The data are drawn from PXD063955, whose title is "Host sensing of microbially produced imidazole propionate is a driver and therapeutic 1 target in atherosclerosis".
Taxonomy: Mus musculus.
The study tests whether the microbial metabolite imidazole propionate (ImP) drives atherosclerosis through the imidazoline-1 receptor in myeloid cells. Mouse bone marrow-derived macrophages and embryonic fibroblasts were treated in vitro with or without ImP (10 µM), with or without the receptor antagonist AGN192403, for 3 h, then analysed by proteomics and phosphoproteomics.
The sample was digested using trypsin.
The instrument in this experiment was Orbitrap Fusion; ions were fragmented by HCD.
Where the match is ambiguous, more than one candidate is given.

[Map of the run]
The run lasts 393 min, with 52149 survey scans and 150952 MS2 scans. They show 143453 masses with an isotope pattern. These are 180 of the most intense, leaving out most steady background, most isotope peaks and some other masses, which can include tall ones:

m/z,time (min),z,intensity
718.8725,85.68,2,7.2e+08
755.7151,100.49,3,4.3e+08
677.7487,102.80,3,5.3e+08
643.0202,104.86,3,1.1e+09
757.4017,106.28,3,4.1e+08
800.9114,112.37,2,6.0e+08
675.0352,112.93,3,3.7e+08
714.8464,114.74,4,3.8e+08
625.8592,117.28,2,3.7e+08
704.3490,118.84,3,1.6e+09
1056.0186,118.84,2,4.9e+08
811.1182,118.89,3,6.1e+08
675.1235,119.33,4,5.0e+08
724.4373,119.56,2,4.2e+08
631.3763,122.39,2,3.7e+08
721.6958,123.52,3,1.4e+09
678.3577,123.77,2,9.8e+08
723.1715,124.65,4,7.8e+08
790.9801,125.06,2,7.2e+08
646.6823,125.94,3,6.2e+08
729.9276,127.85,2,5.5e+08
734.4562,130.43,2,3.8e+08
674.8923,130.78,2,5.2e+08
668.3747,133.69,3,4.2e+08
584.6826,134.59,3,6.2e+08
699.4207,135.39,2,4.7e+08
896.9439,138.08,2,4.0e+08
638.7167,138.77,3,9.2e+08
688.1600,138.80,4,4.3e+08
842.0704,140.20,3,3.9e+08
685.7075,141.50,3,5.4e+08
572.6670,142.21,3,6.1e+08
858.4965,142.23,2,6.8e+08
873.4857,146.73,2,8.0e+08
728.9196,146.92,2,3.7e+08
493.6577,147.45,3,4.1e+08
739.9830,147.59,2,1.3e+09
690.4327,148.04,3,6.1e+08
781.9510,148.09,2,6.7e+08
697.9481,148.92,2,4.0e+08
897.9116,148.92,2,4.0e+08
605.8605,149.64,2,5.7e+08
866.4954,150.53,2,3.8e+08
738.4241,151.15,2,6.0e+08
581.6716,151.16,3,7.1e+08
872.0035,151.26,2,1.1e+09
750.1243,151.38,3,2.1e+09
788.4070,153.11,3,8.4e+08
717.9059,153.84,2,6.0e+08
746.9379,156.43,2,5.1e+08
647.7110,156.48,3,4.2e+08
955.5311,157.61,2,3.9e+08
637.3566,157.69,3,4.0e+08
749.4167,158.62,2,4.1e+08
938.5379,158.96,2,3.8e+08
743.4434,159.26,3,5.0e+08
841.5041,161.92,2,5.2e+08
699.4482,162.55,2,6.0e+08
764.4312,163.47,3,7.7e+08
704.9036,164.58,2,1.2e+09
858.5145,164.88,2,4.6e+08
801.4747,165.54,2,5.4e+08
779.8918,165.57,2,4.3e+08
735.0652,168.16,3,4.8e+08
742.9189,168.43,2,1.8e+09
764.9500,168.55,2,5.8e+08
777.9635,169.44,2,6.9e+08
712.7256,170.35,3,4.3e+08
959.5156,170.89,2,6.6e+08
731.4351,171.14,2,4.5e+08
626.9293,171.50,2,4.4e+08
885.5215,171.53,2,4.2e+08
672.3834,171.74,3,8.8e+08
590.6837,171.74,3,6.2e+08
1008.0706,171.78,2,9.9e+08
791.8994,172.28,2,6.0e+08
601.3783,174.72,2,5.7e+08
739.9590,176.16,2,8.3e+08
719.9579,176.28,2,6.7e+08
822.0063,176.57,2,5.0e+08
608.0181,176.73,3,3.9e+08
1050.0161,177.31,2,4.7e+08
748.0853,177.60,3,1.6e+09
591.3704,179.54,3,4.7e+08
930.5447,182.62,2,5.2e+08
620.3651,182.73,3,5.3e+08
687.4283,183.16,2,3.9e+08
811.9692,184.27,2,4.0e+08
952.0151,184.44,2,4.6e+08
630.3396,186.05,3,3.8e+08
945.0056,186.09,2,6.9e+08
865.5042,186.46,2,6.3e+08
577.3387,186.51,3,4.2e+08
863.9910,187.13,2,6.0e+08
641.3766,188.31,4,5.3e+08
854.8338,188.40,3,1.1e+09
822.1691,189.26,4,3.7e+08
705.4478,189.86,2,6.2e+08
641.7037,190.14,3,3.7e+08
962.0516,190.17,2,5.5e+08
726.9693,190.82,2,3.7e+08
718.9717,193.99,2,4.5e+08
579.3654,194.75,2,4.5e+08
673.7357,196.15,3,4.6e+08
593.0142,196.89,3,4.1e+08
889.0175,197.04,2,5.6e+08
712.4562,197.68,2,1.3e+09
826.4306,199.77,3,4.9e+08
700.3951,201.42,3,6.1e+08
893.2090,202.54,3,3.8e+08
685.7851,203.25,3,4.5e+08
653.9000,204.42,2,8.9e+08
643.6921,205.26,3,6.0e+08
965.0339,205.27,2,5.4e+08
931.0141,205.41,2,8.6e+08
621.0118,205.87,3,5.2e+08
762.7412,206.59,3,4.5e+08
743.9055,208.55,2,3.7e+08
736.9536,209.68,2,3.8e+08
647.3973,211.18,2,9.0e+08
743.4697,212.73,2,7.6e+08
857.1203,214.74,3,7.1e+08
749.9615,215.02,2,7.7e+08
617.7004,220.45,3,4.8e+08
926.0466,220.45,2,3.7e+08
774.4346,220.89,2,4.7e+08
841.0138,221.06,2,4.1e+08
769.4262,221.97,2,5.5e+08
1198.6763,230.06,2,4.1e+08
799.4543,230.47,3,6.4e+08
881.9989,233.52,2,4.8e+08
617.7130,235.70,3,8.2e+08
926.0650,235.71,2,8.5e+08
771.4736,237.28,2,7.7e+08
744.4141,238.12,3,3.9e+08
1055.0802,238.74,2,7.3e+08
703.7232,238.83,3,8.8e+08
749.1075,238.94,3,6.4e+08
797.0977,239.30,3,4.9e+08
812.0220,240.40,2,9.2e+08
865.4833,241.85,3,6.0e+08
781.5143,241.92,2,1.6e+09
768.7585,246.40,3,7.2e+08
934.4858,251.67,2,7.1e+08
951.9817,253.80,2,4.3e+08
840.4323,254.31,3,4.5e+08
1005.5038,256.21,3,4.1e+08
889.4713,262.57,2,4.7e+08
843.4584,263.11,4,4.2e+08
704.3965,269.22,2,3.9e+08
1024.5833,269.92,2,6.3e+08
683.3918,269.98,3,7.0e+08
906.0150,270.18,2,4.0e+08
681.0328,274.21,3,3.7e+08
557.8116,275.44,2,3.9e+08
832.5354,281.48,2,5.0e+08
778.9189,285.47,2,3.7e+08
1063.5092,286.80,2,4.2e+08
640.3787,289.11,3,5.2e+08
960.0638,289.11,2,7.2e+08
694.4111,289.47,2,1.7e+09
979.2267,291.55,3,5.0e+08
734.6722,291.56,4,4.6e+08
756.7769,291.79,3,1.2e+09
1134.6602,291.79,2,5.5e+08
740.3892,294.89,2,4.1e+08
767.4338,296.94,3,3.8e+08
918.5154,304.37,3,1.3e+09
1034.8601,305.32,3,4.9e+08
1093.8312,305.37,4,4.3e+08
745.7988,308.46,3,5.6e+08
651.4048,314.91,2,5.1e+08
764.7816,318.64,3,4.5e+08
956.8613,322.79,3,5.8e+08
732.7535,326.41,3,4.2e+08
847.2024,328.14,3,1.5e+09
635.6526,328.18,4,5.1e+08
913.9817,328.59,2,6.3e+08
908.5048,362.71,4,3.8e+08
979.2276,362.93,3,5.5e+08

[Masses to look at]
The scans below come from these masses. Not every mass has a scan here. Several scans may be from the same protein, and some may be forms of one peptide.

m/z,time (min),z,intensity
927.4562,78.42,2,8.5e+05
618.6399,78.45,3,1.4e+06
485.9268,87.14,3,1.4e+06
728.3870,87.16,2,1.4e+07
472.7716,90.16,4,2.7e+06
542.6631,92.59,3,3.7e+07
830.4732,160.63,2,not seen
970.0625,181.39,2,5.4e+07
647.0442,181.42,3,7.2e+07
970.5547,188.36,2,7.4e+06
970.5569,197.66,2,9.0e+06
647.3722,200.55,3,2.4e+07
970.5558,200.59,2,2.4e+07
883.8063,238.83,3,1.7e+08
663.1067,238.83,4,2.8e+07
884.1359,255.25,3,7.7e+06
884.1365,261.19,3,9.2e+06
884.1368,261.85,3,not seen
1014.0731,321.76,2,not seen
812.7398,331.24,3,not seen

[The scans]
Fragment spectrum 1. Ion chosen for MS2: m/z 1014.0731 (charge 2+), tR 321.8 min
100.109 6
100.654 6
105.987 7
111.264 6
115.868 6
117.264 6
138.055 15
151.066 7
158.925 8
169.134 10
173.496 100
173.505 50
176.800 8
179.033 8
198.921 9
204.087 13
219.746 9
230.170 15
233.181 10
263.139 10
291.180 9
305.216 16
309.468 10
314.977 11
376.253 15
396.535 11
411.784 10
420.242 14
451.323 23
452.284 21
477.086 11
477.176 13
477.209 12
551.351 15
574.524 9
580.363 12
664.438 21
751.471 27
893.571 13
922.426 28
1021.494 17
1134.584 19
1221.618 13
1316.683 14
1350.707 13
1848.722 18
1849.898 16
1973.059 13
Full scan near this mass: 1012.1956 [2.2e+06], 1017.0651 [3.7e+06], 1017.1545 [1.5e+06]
Explained peaks:
m/z 305.22: cleaved tag
m/z 420.24: b1
m/z 451.32: y1
m/z 580.36: y2
m/z 893.57: y5
m/z 922.43: b5
m/z 1021.49: b6
m/z 1134.58: b7
m/z 1221.62: b8
m/z 1316.68: b9-H2O
Matches:
#1 (+304.21)-DIC(+57.02)NDVLSLLEK(+304.21) | 99%
From: 14-3-3 protein zeta/delta (Ywhaz, P63101)

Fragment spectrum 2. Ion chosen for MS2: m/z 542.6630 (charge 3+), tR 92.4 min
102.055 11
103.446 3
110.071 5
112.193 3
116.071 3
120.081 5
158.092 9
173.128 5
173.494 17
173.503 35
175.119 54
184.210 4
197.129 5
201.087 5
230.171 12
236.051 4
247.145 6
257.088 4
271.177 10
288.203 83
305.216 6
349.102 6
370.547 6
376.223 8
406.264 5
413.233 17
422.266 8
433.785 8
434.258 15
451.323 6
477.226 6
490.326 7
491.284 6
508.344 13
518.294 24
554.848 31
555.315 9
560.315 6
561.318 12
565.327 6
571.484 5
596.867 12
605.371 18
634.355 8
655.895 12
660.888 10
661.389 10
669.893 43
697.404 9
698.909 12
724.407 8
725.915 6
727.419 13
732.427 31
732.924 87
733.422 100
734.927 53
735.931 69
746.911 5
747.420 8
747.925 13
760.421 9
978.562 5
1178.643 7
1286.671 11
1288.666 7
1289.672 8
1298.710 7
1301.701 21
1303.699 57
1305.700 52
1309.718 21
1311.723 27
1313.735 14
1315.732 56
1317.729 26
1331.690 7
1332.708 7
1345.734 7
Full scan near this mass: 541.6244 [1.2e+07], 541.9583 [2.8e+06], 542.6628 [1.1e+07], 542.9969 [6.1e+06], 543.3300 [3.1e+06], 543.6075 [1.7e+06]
Explained peaks:
m/z 102.06: immonium E
m/z 158.09: y1-NH3
m/z 175.12: y1
m/z 271.18: y2-NH3
m/z 288.20: y2
m/z 305.22: cleaved tag
m/z 406.26: a1
m/z 433.79: b2++
m/z 434.26: b1
m/z 490.33: b3++
m/z 518.29: y4
m/z 554.85: b4++
m/z 596.87: y7++
m/z 605.37: b5++
m/z 660.89: b6-H2O++
m/z 661.39: b6-H2O++ iso1
m/z 669.89: b6++
m/z 760.42: y6
Matches:
#1 (+304.21)-EK(+304.21)IETELR | 99%
From: 14-3-3 protein zeta/delta (Ywhaz, P63101)

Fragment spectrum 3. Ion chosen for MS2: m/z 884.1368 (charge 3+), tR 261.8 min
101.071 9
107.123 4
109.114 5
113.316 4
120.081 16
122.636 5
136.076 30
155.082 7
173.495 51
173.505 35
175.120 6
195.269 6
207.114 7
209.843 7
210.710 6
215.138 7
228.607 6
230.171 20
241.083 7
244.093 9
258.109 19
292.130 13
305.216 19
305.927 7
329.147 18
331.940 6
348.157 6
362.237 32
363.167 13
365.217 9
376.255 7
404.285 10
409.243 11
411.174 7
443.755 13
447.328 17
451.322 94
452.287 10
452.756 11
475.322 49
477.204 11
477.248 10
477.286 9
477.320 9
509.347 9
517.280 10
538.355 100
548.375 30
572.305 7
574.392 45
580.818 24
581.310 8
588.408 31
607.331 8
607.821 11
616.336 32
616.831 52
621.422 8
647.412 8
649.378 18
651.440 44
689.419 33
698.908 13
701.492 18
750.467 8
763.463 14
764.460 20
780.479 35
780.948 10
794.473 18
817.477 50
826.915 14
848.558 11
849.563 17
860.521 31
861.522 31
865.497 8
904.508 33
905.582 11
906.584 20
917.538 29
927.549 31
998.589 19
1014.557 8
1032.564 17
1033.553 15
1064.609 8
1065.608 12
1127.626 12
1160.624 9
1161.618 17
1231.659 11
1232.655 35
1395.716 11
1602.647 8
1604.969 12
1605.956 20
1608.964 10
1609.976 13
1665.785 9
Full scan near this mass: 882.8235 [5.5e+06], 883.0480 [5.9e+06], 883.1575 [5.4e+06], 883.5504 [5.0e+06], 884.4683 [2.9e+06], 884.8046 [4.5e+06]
Explained peaks:
m/z 101.07: immonium Q
m/z 120.08: immonium F
m/z 136.08: immonium Y
m/z 244.09: int(DQ)
m/z 258.11: int(Q(+0.98)Q)
m/z 292.13: int(YQ)
m/z 305.22: cleaved tag
m/z 329.15: int(Q(+0.98)QA)
m/z 348.16: int(EAF)
m/z 362.24: b1
m/z 363.17: int(QAY)
m/z 447.33: a2
m/z 451.32: y1
m/z 475.32: b2
m/z 477.20: int(EAFE)
m/z 538.36: y2
m/z 574.39: b3
m/z 651.44: y3
m/z 689.42: b4
m/z 763.46: y4-NH3
m/z 780.48: y4
m/z 817.48: b5
m/z 904.51: b6
m/z 927.55: y5
m/z 998.59: y6
m/z 1033.55: b7
m/z 1127.63: y7
m/z 1161.62: b8
m/z 1232.66: b9
m/z 1395.72: b10
Matches:
#1 (+304.21)-GIVDQSQ(+0.98)QAYQEAFEISK(+304.21) | 55%
#2 (+304.21)-GIVDQSQQ(+0.98)AYQEAFEISK(+304.21) | 40%
From: 14-3-3 protein zeta/delta (Ywhaz, P63101)

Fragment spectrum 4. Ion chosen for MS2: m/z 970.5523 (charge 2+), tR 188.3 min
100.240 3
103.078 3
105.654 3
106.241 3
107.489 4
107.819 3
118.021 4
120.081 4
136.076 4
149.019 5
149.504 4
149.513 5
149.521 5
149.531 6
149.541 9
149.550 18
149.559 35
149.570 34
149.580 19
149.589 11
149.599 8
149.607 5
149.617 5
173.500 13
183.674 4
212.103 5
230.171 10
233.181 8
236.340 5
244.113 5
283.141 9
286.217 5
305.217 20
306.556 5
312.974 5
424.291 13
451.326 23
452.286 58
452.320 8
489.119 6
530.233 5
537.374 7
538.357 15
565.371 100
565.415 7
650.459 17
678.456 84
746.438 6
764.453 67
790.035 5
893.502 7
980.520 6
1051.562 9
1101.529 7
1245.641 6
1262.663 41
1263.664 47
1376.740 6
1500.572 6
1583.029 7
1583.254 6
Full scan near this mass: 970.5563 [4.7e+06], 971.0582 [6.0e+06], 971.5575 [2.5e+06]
Explained peaks:
m/z 120.08: immonium F
m/z 212.10: int(PN)
m/z 283.14: int(PNA)
m/z 305.22: cleaved tag
m/z 424.29: a1
m/z 451.33: y1
m/z 452.29: b1
m/z 537.37: a2
m/z 538.36: y2
m/z 565.37: b2
m/z 650.46: a3
m/z 678.46: b3
m/z 746.44: y4-H2O
m/z 764.45: y4
m/z 893.50: y5
m/z 980.52: y6
m/z 1051.56: y7
m/z 1245.64: y9-NH3
m/z 1262.66: y9
m/z 1263.66: y9 iso1
Matches:
#1 (+304.21)-FLIPNASQ(+0.98)PESK(+304.21) | 99%
From: 14-3-3 protein zeta/delta (Ywhaz, P63101)

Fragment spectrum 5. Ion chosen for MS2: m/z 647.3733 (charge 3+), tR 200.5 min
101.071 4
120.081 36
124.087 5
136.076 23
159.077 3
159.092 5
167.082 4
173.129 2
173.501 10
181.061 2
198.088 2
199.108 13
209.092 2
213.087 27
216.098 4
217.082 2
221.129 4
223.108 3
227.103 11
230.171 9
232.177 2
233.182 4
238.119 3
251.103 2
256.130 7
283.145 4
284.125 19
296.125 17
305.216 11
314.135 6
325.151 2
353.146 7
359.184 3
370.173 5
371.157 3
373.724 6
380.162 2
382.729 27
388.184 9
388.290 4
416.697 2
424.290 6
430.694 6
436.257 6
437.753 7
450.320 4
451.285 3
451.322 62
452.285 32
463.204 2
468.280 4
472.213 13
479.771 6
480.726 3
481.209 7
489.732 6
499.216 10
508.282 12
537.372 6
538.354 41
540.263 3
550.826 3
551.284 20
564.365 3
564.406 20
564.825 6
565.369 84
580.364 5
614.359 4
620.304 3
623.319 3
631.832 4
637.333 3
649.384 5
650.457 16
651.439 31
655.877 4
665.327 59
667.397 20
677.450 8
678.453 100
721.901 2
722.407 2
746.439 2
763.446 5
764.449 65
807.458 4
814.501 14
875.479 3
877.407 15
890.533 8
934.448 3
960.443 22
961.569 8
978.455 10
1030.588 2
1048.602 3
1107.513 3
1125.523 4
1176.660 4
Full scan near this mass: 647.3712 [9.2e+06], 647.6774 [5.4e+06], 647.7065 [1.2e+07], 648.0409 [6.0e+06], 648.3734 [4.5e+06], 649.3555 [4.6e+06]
Same neutral mass as scan 4, in a different charge state, but 12 min later. A modification may sit on another residue here, which would move the fragments between the two sites. The peaks in common include that scan's b1, b2, b3, y1, y2 and y4.
Explained peaks:
m/z 101.07: immonium Q
m/z 120.08: immonium F
m/z 159.08: int(AS)
m/z 198.09: int(SQ-H2O)
m/z 199.11: int(PE-CO)
m/z 209.09: int(PE-H2O)
m/z 213.09: int(PN(+0.98))
m/z 216.10: int(SQ)
m/z 217.08: int(ES)
m/z 227.10: int(PE)
m/z 284.13: int(PN(+0.98)A)
m/z 296.13: int(PES-H2O)
m/z 305.22: cleaved tag
m/z 314.14: int(PES)
m/z 371.16: int(PN(+0.98)AS)
m/z 373.72: y4-H2O++
m/z 382.73: y4++
m/z 424.29: a1
m/z 437.75: y5-H2O++
m/z 451.32: y1
m/z 452.29: b1
m/z 499.22: int(PN(+0.98)ASQ)
m/z 537.37: a2
m/z 538.35: y2
m/z 565.37: b2
m/z 623.32: y9-NH3++
m/z 631.83: y9++
m/z 649.38: y3-H2O
m/z 650.46: a3
m/z 667.40: y3
m/z 678.45: b3
m/z 746.44: y4-H2O
m/z 764.45: y4
m/z 875.48: y5-NH3
m/z 890.53: b5
m/z 961.57: b6
m/z 1030.59: b7-H2O
m/z 1048.60: b7
m/z 1176.66: b8
Matches:
#1 (+304.21)-FLIPN(+0.98)ASQPESK(+304.21) | 98%
From: 14-3-3 protein zeta/delta (Ywhaz, P63101)

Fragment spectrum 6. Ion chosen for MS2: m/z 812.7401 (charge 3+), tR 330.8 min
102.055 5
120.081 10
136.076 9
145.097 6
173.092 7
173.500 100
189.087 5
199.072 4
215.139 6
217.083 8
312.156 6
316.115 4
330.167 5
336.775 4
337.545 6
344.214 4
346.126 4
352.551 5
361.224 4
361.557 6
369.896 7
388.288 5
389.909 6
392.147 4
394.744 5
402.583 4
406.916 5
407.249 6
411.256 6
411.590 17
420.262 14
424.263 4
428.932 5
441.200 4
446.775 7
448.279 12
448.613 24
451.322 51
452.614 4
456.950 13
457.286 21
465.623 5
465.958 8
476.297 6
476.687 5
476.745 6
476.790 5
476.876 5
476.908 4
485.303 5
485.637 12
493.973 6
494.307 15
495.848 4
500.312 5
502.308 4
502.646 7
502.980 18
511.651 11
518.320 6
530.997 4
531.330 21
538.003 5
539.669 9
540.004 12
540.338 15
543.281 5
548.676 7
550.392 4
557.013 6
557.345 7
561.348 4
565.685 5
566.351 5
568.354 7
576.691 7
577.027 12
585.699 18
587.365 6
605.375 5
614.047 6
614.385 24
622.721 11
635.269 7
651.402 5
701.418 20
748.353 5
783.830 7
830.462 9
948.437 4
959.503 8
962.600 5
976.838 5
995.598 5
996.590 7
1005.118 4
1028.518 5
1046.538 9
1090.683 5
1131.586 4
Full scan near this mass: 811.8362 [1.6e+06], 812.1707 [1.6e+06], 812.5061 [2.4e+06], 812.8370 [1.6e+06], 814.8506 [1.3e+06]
Explained peaks:
m/z 102.06: immonium E
m/z 120.08: immonium F
m/z 136.08: immonium Y
m/z 145.10: a2
m/z 173.09: b2
m/z 451.32: y1
m/z 614.39: y2
m/z 635.27: b6
m/z 701.42: y3
m/z 748.35: b7
m/z 830.46: y4
m/z 948.44: b9
m/z 959.50: y5
m/z 1028.52: y6-H2O
m/z 1046.54: y6
Matches:
#1 TAFDEAIAELDTLSEESYK(+304.21) | 99%
From: 14-3-3 protein zeta/delta (Ywhaz, P63101)

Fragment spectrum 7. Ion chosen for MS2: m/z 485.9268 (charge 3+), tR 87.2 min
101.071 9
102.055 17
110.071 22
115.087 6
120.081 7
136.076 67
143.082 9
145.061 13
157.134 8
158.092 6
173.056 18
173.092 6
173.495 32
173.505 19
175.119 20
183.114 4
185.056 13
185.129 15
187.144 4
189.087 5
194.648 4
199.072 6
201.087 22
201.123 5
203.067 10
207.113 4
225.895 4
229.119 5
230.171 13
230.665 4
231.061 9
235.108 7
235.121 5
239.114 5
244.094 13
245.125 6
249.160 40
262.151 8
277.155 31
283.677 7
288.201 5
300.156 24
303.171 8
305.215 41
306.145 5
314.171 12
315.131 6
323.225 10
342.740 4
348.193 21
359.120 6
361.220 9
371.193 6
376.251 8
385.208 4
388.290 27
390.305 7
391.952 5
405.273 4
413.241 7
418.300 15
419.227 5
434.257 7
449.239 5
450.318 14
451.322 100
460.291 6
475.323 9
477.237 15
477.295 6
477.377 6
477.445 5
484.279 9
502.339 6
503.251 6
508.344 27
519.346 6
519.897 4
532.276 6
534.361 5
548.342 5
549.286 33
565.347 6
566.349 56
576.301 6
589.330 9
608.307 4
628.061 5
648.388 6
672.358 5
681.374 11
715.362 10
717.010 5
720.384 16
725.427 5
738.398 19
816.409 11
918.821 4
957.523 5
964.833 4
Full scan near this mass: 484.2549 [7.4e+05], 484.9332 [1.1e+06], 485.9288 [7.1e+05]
Explained peaks:
m/z 102.06: immonium E
m/z 136.08: immonium Y
m/z 244.09: int(AGD)
m/z 249.16: a2
m/z 277.16: b2
m/z 283.68: y2++
m/z 300.16: int(AEV)
m/z 305.22: cleaved tag
m/z 314.17: int(LAE)
m/z 315.13: int(AAGD)
m/z 348.19: b3
m/z 359.12: int(AGDD)
m/z 371.19: int(AEVA)
m/z 413.24: int(LAEV)
m/z 449.24: a4
m/z 451.32: y1
m/z 477.24: b4
m/z 548.34: y2-H2O
m/z 566.35: y2
m/z 576.30: b5
m/z 681.37: y3
m/z 720.38: y4-H2O
m/z 738.40: y4
Matches:
#1 YLAEVAAGDDK(+304.21) | 99%
From: 14-3-3 protein zeta/delta (Ywhaz, P63101)

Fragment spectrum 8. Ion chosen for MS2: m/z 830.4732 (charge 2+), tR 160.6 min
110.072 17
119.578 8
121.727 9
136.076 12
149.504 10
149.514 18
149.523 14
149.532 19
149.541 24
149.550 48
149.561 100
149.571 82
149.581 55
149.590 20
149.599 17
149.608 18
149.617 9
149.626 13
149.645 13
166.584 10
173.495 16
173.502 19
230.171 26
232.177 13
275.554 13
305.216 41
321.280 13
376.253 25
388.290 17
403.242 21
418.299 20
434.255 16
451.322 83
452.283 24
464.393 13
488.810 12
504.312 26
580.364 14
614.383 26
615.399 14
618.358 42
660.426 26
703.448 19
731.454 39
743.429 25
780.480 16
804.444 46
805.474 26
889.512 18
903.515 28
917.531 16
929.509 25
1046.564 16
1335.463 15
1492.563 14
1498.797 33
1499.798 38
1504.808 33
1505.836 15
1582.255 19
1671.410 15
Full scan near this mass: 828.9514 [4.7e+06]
Explained peaks:
m/z 136.08: immonium Y
m/z 305.22: cleaved tag
m/z 376.25: b1
m/z 451.32: y1
m/z 504.31: b2
m/z 614.38: y2
m/z 618.36: b3
m/z 743.43: y3
m/z 929.51: y4
m/z 1046.56: b6
Matches:
#1 (+304.21)-AQNLWEYK(+304.21) | 99%
From: Probable leucine--tRNA ligase, mitochondrial (Lars2, Q8VDC0)

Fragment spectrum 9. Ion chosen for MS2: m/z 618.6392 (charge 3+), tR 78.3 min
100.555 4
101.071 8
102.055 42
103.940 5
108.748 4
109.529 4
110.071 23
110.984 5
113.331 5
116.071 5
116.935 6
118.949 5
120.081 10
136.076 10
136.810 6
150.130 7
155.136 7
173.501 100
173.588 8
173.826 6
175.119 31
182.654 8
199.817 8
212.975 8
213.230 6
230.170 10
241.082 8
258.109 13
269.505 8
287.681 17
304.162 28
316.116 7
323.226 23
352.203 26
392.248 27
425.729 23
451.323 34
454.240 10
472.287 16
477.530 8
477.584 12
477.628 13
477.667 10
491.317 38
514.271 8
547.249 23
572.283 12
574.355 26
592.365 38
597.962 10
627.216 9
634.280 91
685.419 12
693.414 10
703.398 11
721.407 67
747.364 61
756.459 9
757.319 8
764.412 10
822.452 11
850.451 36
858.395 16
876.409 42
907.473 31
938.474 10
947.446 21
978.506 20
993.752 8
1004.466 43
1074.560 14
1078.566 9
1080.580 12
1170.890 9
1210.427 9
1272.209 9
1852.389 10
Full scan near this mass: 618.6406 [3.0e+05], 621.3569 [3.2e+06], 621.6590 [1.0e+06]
Explained peaks:
m/z 102.06: immonium E
m/z 175.12: y1
m/z 258.11: int(Q(+0.98)GA)
m/z 304.16: y2
m/z 316.12: int(EQ(+0.98)G)
m/z 392.25: b1
m/z 491.32: b2
m/z 547.25: y4
m/z 574.36: b3-H2O
m/z 592.37: b3
m/z 634.28: y5
m/z 693.41: a4
m/z 703.40: b4-H2O
m/z 721.41: b4
m/z 747.36: y6
m/z 822.45: a5
m/z 850.45: b5
m/z 858.40: y7-H2O
m/z 876.41: y7
m/z 907.47: b6
m/z 947.45: y8
m/z 978.51: b7
m/z 1004.47: y9
Matches:
#1 (+304.21)-SVTEQ(+0.98)GAELSNEER | 99%
From: 14-3-3 protein zeta/delta (Ywhaz, P63101)

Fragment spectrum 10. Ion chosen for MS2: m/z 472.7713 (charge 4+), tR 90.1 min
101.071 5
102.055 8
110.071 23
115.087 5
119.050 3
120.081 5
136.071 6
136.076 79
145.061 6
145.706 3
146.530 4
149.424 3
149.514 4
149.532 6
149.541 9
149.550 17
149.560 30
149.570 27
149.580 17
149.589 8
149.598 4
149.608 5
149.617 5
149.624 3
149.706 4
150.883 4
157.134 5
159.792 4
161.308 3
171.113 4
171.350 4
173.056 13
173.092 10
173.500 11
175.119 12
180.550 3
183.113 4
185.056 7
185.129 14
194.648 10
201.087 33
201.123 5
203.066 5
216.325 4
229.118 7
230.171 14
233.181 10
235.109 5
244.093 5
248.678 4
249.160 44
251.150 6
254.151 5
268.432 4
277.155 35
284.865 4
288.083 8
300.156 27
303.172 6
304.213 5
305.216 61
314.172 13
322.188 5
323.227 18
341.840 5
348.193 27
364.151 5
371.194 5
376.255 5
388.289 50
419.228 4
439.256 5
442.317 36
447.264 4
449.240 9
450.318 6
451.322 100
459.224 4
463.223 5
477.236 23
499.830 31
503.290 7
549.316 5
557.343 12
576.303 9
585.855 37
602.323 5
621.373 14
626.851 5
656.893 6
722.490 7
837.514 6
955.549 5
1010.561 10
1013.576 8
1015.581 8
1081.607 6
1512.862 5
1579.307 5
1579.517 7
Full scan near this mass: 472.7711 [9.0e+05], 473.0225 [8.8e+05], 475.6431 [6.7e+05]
Against scan 7, the neutral mass is about 432.30 Da heavier. Shared peaks include scan 7's b2, b3, b4, b5 and y1. Moved by the same mass, divided by the ion's charge: that scan's y2++ to 499.83 (y3++ here).
Explained peaks:
m/z 102.06: immonium E
m/z 136.08: immonium Y
m/z 244.09: int(AGD)
m/z 249.16: a2
m/z 277.16: b2
m/z 288.08: int(GDD)
m/z 300.16: int(AEV)
m/z 305.22: cleaved tag
m/z 314.17: int(LAE)
m/z 348.19: b3
m/z 371.19: int(AEVA)
m/z 442.32: y2++
m/z 449.24: a4
m/z 451.32: y1
m/z 459.22: b4-H2O
m/z 477.24: b4
m/z 499.83: y3++
m/z 557.34: y4++
m/z 576.30: b5
m/z 585.86: y5++
m/z 621.37: y6++
m/z 656.89: y7++
Matches:
#1 YLAEVAAGDDK(+304.21)K(+304.21) | 99%
From: 14-3-3 protein zeta/delta (Ywhaz, P63101)

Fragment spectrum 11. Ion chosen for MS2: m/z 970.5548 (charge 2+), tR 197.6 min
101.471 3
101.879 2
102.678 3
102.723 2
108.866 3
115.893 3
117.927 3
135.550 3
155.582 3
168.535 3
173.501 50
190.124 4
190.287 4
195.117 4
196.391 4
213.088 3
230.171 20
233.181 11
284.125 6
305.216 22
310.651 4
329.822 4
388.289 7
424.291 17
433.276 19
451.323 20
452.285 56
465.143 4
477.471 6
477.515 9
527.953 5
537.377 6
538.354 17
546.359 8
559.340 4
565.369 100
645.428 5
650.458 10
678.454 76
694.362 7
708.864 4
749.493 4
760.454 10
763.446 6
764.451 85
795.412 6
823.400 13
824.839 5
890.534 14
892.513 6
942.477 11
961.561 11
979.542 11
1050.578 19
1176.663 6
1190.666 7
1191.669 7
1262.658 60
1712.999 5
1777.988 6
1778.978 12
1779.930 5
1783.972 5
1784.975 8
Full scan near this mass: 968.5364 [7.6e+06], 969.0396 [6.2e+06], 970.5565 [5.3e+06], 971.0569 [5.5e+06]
Same neutral mass as scan 5, at another charge, but 3 min earlier. The peaks in common include that scan's b1, b2, b3, b5, b8, y1, y2 and y4.
Explained peaks:
m/z 213.09: int(PN(+0.98))
m/z 284.13: int(PN(+0.98)A)
m/z 305.22: cleaved tag
m/z 424.29: a1
m/z 451.32: y1
m/z 452.29: b1
m/z 537.38: a2
m/z 538.35: y2
m/z 565.37: b2
m/z 650.46: a3
m/z 678.45: b3
m/z 764.45: y4
m/z 890.53: b5
m/z 892.51: y5
m/z 979.54: y6
m/z 1050.58: y7
m/z 1176.66: b8
m/z 1262.66: y9
Matches:
#1 (+304.21)-FLIPN(+0.98)ASQPESK(+304.21) | 98%
From: 14-3-3 protein zeta/delta (Ywhaz, P63101)

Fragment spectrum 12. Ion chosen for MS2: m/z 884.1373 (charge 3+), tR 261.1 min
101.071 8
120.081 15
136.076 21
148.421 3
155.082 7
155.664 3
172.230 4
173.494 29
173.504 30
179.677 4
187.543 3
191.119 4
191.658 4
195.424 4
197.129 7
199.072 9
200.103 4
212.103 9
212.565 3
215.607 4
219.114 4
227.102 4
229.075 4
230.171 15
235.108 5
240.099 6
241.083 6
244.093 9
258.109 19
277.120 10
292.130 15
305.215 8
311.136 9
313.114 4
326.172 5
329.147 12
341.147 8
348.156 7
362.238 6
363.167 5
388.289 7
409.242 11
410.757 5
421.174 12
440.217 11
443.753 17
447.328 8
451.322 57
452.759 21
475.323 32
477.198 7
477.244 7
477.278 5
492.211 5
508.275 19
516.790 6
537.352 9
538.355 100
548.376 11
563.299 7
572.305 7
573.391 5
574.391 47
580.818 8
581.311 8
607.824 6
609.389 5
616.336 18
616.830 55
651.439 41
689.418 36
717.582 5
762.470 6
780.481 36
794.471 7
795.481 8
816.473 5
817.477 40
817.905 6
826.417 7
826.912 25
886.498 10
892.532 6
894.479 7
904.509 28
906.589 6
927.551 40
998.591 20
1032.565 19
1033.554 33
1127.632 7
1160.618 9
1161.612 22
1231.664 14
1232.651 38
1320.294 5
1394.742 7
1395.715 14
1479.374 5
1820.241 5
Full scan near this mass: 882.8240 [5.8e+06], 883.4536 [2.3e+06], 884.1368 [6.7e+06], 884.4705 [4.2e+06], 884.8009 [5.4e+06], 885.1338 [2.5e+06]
Explained peaks:
m/z 101.07: immonium Q
m/z 120.08: immonium F
m/z 136.08: immonium Y
m/z 191.12: int(AF-CO)
m/z 219.11: int(AF)
m/z 235.11: int(AY)
m/z 244.09: int(DQ)
m/z 258.11: int(QQ(+0.98))
m/z 277.12: int(FE)
m/z 292.13: int(YQ)
m/z 305.22: cleaved tag
m/z 329.15: int(QQ(+0.98)A)
m/z 348.16: int(EAF)
m/z 362.24: b1
m/z 363.17: int(AYQ)
m/z 421.17: int(YQE)
m/z 447.33: a2
m/z 451.32: y1
m/z 475.32: b2
m/z 477.20: int(EAFE)
m/z 492.21: int(QQ(+0.98)AY)
m/z 538.36: y2
m/z 574.39: b3
m/z 651.44: y3
m/z 689.42: b4
m/z 762.47: y4-H2O
m/z 780.48: y4
m/z 817.48: b5
m/z 886.50: b6-H2O
m/z 904.51: b6
m/z 927.55: y5
m/z 998.59: y6
m/z 1032.57: b7
m/z 1127.63: y7
m/z 1161.61: b8
m/z 1232.65: b9
m/z 1395.72: b10
Matches:
#1 (+304.21)-GIVDQSQQ(+0.98)AYQEAFEISK(+304.21) | 80%
#2 (+304.21)-GIVDQSQ(+0.98)QAYQEAFEISK(+304.21) | 10%
From: 14-3-3 protein zeta/delta (Ywhaz, P63101)

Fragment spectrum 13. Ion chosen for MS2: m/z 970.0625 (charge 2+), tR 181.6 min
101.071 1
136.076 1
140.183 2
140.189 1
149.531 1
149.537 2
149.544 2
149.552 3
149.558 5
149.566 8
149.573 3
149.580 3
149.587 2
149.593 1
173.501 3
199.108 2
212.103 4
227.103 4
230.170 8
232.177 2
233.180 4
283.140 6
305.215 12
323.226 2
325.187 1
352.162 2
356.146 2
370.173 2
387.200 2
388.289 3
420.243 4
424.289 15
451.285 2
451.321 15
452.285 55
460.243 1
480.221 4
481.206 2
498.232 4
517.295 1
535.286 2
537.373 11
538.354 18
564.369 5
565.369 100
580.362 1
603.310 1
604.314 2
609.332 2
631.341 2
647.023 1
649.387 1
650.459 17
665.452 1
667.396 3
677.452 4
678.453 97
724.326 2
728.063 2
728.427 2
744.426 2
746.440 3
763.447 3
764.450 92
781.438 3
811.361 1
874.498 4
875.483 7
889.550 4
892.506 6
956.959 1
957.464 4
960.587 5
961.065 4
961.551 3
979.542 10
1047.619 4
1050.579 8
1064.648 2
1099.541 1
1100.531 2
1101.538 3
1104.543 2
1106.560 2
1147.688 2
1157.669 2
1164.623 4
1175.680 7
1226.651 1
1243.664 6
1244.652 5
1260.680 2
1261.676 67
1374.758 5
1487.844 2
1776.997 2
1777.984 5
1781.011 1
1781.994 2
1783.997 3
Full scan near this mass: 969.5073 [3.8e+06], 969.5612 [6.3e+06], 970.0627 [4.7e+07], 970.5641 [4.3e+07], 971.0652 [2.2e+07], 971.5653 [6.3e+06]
Against scan 4, the neutral mass is about 0.98 Da lighter. Shared peaks include that scan's b1, b2, b3, y1, y2 and y4. Moved by the same mass: scan 4's y5 to 892.51, y6 to 979.54, y7 to 1050.58, y9 to 1261.68.
Explained peaks:
m/z 101.07: immonium Q
m/z 199.11: int(PE-CO)
m/z 212.10: int(PN)
m/z 227.10: int(PE)
m/z 283.14: int(PNA)
m/z 305.22: cleaved tag
m/z 325.19: int(IPN)
m/z 370.17: int(PNAS)
m/z 424.29: a1
m/z 451.32: y1
m/z 452.29: b1
m/z 498.23: int(PNASQ)
m/z 537.37: a2
m/z 538.35: y2
m/z 565.37: b2
m/z 631.34: y9++
m/z 649.39: y3-H2O
m/z 650.46: a3
m/z 667.40: y3
m/z 678.45: b3
m/z 744.43: y11++
m/z 746.44: y4-H2O
m/z 764.45: y4
m/z 874.50: y5-H2O
m/z 875.48: y5-NH3
m/z 889.55: b5
m/z 892.51: y5
m/z 960.59: b6
m/z 961.07: parent-H2O++
m/z 961.55: parent-NH3++
m/z 979.54: y6
m/z 1047.62: b7
m/z 1050.58: y7
m/z 1147.69: a8
m/z 1157.67: b8-H2O
m/z 1164.62: y8
m/z 1175.68: b8
m/z 1243.66: y9-H2O
m/z 1244.65: y9-NH3
m/z 1261.68: y9
m/z 1374.76: y10
m/z 1487.84: y11
Matches:
#1 (+304.21)-FLIPNASQPESK(+304.21) | 99%
From: 14-3-3 protein zeta/delta (Ywhaz, P63101)

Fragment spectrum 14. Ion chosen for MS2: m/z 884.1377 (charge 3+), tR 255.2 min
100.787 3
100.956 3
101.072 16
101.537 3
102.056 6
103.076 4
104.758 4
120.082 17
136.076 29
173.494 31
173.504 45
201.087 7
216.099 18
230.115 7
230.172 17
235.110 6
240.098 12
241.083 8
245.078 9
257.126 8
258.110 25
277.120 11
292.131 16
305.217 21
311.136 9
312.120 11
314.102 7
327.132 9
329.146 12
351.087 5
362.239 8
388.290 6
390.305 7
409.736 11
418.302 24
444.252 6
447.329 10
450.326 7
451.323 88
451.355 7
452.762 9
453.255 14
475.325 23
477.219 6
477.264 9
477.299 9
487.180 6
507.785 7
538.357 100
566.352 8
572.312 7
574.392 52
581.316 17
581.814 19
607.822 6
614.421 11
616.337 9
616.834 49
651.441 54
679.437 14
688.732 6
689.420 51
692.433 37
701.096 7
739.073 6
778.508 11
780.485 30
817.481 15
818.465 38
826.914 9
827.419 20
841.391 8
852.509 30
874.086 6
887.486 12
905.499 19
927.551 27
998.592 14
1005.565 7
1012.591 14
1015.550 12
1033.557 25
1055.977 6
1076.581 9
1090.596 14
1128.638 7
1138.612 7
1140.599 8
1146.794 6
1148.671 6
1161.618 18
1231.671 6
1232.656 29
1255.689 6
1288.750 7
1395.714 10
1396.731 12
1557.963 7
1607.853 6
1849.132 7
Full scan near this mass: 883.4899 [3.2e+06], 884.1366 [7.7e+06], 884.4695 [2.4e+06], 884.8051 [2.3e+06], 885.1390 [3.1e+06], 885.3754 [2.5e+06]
Explained peaks:
m/z 101.07: immonium Q
m/z 102.06: immonium E
m/z 120.08: immonium F
m/z 136.08: immonium Y
m/z 201.09: int(EA)
m/z 216.10: int(SQ)
m/z 230.12: int(QE-CO)
m/z 235.11: int(AY)
m/z 240.10: int(QE-H2O)
m/z 245.08: int(DQ(+0.98))
m/z 257.13: int(QQ)
m/z 258.11: int(QE)
m/z 277.12: int(FE)
m/z 292.13: int(YQ)
m/z 305.22: cleaved tag
m/z 311.14: int(QEA-H2O)
m/z 329.15: int(QEA)
m/z 362.24: b1
m/z 447.33: a2
m/z 451.32: y1
m/z 475.33: b2
m/z 538.36: y2
m/z 574.39: b3
m/z 651.44: y3
m/z 689.42: b4
m/z 780.49: y4
m/z 818.47: b5
m/z 887.49: b6-H2O
m/z 905.50: b6
m/z 927.55: y5
m/z 998.59: y6
m/z 1005.57: a7
m/z 1015.55: b7-H2O
m/z 1033.56: b7
m/z 1161.62: b8
m/z 1232.66: b9
m/z 1255.69: y8
m/z 1395.71: b10
Matches:
#1 (+304.21)-GIVDQ(+0.98)SQQAYQEAFEISK(+304.21) | 99%
From: 14-3-3 protein zeta/delta (Ywhaz, P63101)

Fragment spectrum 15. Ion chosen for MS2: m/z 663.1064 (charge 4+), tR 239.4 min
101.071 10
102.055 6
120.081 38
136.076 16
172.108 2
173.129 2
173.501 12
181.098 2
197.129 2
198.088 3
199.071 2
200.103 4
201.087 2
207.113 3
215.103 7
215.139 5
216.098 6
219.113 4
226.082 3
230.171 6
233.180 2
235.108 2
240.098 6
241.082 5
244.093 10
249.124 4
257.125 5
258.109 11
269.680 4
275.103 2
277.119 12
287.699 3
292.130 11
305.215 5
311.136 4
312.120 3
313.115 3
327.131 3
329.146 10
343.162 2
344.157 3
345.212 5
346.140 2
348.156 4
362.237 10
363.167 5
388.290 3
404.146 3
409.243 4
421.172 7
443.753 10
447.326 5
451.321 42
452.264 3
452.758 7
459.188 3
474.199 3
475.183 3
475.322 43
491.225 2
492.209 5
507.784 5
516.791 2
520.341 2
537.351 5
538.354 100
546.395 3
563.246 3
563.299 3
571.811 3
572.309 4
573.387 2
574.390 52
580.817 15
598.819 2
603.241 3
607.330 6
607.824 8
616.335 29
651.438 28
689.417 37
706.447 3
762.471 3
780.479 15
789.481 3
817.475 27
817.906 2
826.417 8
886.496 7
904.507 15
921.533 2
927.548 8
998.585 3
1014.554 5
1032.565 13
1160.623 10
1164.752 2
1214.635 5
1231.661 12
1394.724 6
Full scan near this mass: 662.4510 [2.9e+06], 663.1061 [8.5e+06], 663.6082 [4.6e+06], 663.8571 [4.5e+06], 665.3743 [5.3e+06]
Against scan 14, the neutral mass is about 0.99 Da lighter. Recurring here: scan 14's b3, b4, y1, y2, y3, y4, y5 and y6. Shifted by that mass: that scan's b5 to 817.48, b6 to 904.51, b7 to 1032.57, b8 to 1160.62, b9 to 1231.66.
Explained peaks:
m/z 101.07: immonium Q
m/z 102.06: immonium E
m/z 120.08: immonium F
m/z 136.08: immonium Y
m/z 172.11: int(QA-CO)
m/z 198.09: int(QS-H2O)
m/z 200.10: int(QA)
m/z 201.09: int(EA)
m/z 207.11: int(AY-CO)
m/z 215.10: int(VD)
m/z 216.10: int(QS)
m/z 219.11: int(AF)
m/z 235.11: int(AY)
m/z 240.10: int(QE-H2O)
m/z 244.09: int(DQ)
m/z 249.12: int(FE-CO)
m/z 257.13: int(QQ)
m/z 258.11: int(QE)
m/z 269.68: y2++
m/z 277.12: int(FE)
m/z 292.13: int(YQ)
m/z 305.22: cleaved tag
m/z 311.14: int(QEA-H2O)
m/z 329.15: int(QEA)
m/z 343.16: int(VDQ)
m/z 344.16: int(QSQ)
m/z 348.16: int(EAF)
m/z 362.24: b1
m/z 363.17: int(QAY)
m/z 421.17: int(YQE)
m/z 447.33: a2
m/z 451.32: y1
m/z 459.19: int(DQSQ)
m/z 475.32: b2
m/z 491.23: int(QQAY)
m/z 492.21: int(AYQE)
m/z 520.34: y2-H2O
m/z 538.35: y2
m/z 546.40: a3
m/z 574.39: b3
m/z 651.44: y3
m/z 689.42: b4
m/z 762.47: y4-H2O
m/z 780.48: y4
m/z 789.48: a5
m/z 817.48: b5
m/z 886.50: b6-H2O
m/z 904.51: b6
m/z 927.55: y5
m/z 998.59: y6
m/z 1014.55: b7-H2O
m/z 1032.57: b7
m/z 1160.62: b8
m/z 1214.64: b9-NH3
m/z 1231.66: b9
m/z 1394.72: b10
Matches:
#1 (+304.21)-GIVDQSQQAYQEAFEISK(+304.21) | 99%
From: 14-3-3 protein zeta/delta (Ywhaz, P63101)

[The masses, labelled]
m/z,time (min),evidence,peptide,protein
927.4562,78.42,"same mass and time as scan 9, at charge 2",(+304.21)-SVTEQ(+0.98)GAELSNEER,Ywhaz
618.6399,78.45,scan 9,(+304.21)-SVTEQ(+0.98)GAELSNEER,Ywhaz
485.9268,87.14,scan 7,YLAEVAAGDDK(+304.21),Ywhaz
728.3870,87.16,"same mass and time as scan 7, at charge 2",YLAEVAAGDDK(+304.21),Ywhaz
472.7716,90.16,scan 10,YLAEVAAGDDK(+304.21)K(+304.21),Ywhaz
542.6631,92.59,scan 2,(+304.21)-EK(+304.21)IETELR,Ywhaz
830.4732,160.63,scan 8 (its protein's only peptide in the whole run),(+304.21)-AQNLWEYK(+304.21),Lars2 (rests on one peptide)
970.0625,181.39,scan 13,(+304.21)-FLIPNASQPESK(+304.21),Ywhaz
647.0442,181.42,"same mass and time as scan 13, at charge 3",(+304.21)-FLIPNASQPESK(+304.21),Ywhaz
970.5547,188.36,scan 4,(+304.21)-FLIPNASQ(+0.98)PESK(+304.21),Ywhaz
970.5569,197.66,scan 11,(+304.21)-FLIPN(+0.98)ASQPESK(+304.21),Ywhaz
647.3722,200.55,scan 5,(+304.21)-FLIPN(+0.98)ASQPESK(+304.21),Ywhaz
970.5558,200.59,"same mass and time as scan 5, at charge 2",(+304.21)-FLIPN(+0.98)ASQPESK(+304.21),Ywhaz
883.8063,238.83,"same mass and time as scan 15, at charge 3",(+304.21)-GIVDQSQQAYQEAFEISK(+304.21),Ywhaz
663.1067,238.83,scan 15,(+304.21)-GIVDQSQQAYQEAFEISK(+304.21),Ywhaz
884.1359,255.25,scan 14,(+304.21)-GIVDQ(+0.98)SQQAYQEAFEISK(+304.21),Ywhaz
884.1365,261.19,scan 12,(+304.21)-GIVDQSQQ(+0.98)AYQEAFEISK(+304.21) (site uncertain),Ywhaz
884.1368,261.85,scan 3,(+304.21)-GIVDQSQ(+0.98)QAYQEAFEISK(+304.21) (site uncertain),Ywhaz
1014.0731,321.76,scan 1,(+304.21)-DIC(+57.02)NDVLSLLEK(+304.21),Ywhaz
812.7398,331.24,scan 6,TAFDEAIAELDTLSEESYK(+304.21),Ywhaz

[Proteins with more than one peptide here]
- Scans 1, 2, 3, 4, 5, 6, 7, 9, 10, 11, 12, 13, 14 and 15: 8 peptides of 14-3-3 protein zeta/delta (Ywhaz, P63101). These scans cover residues 28-41, 84-115, 128-157 and 194-212 of its 245 residues.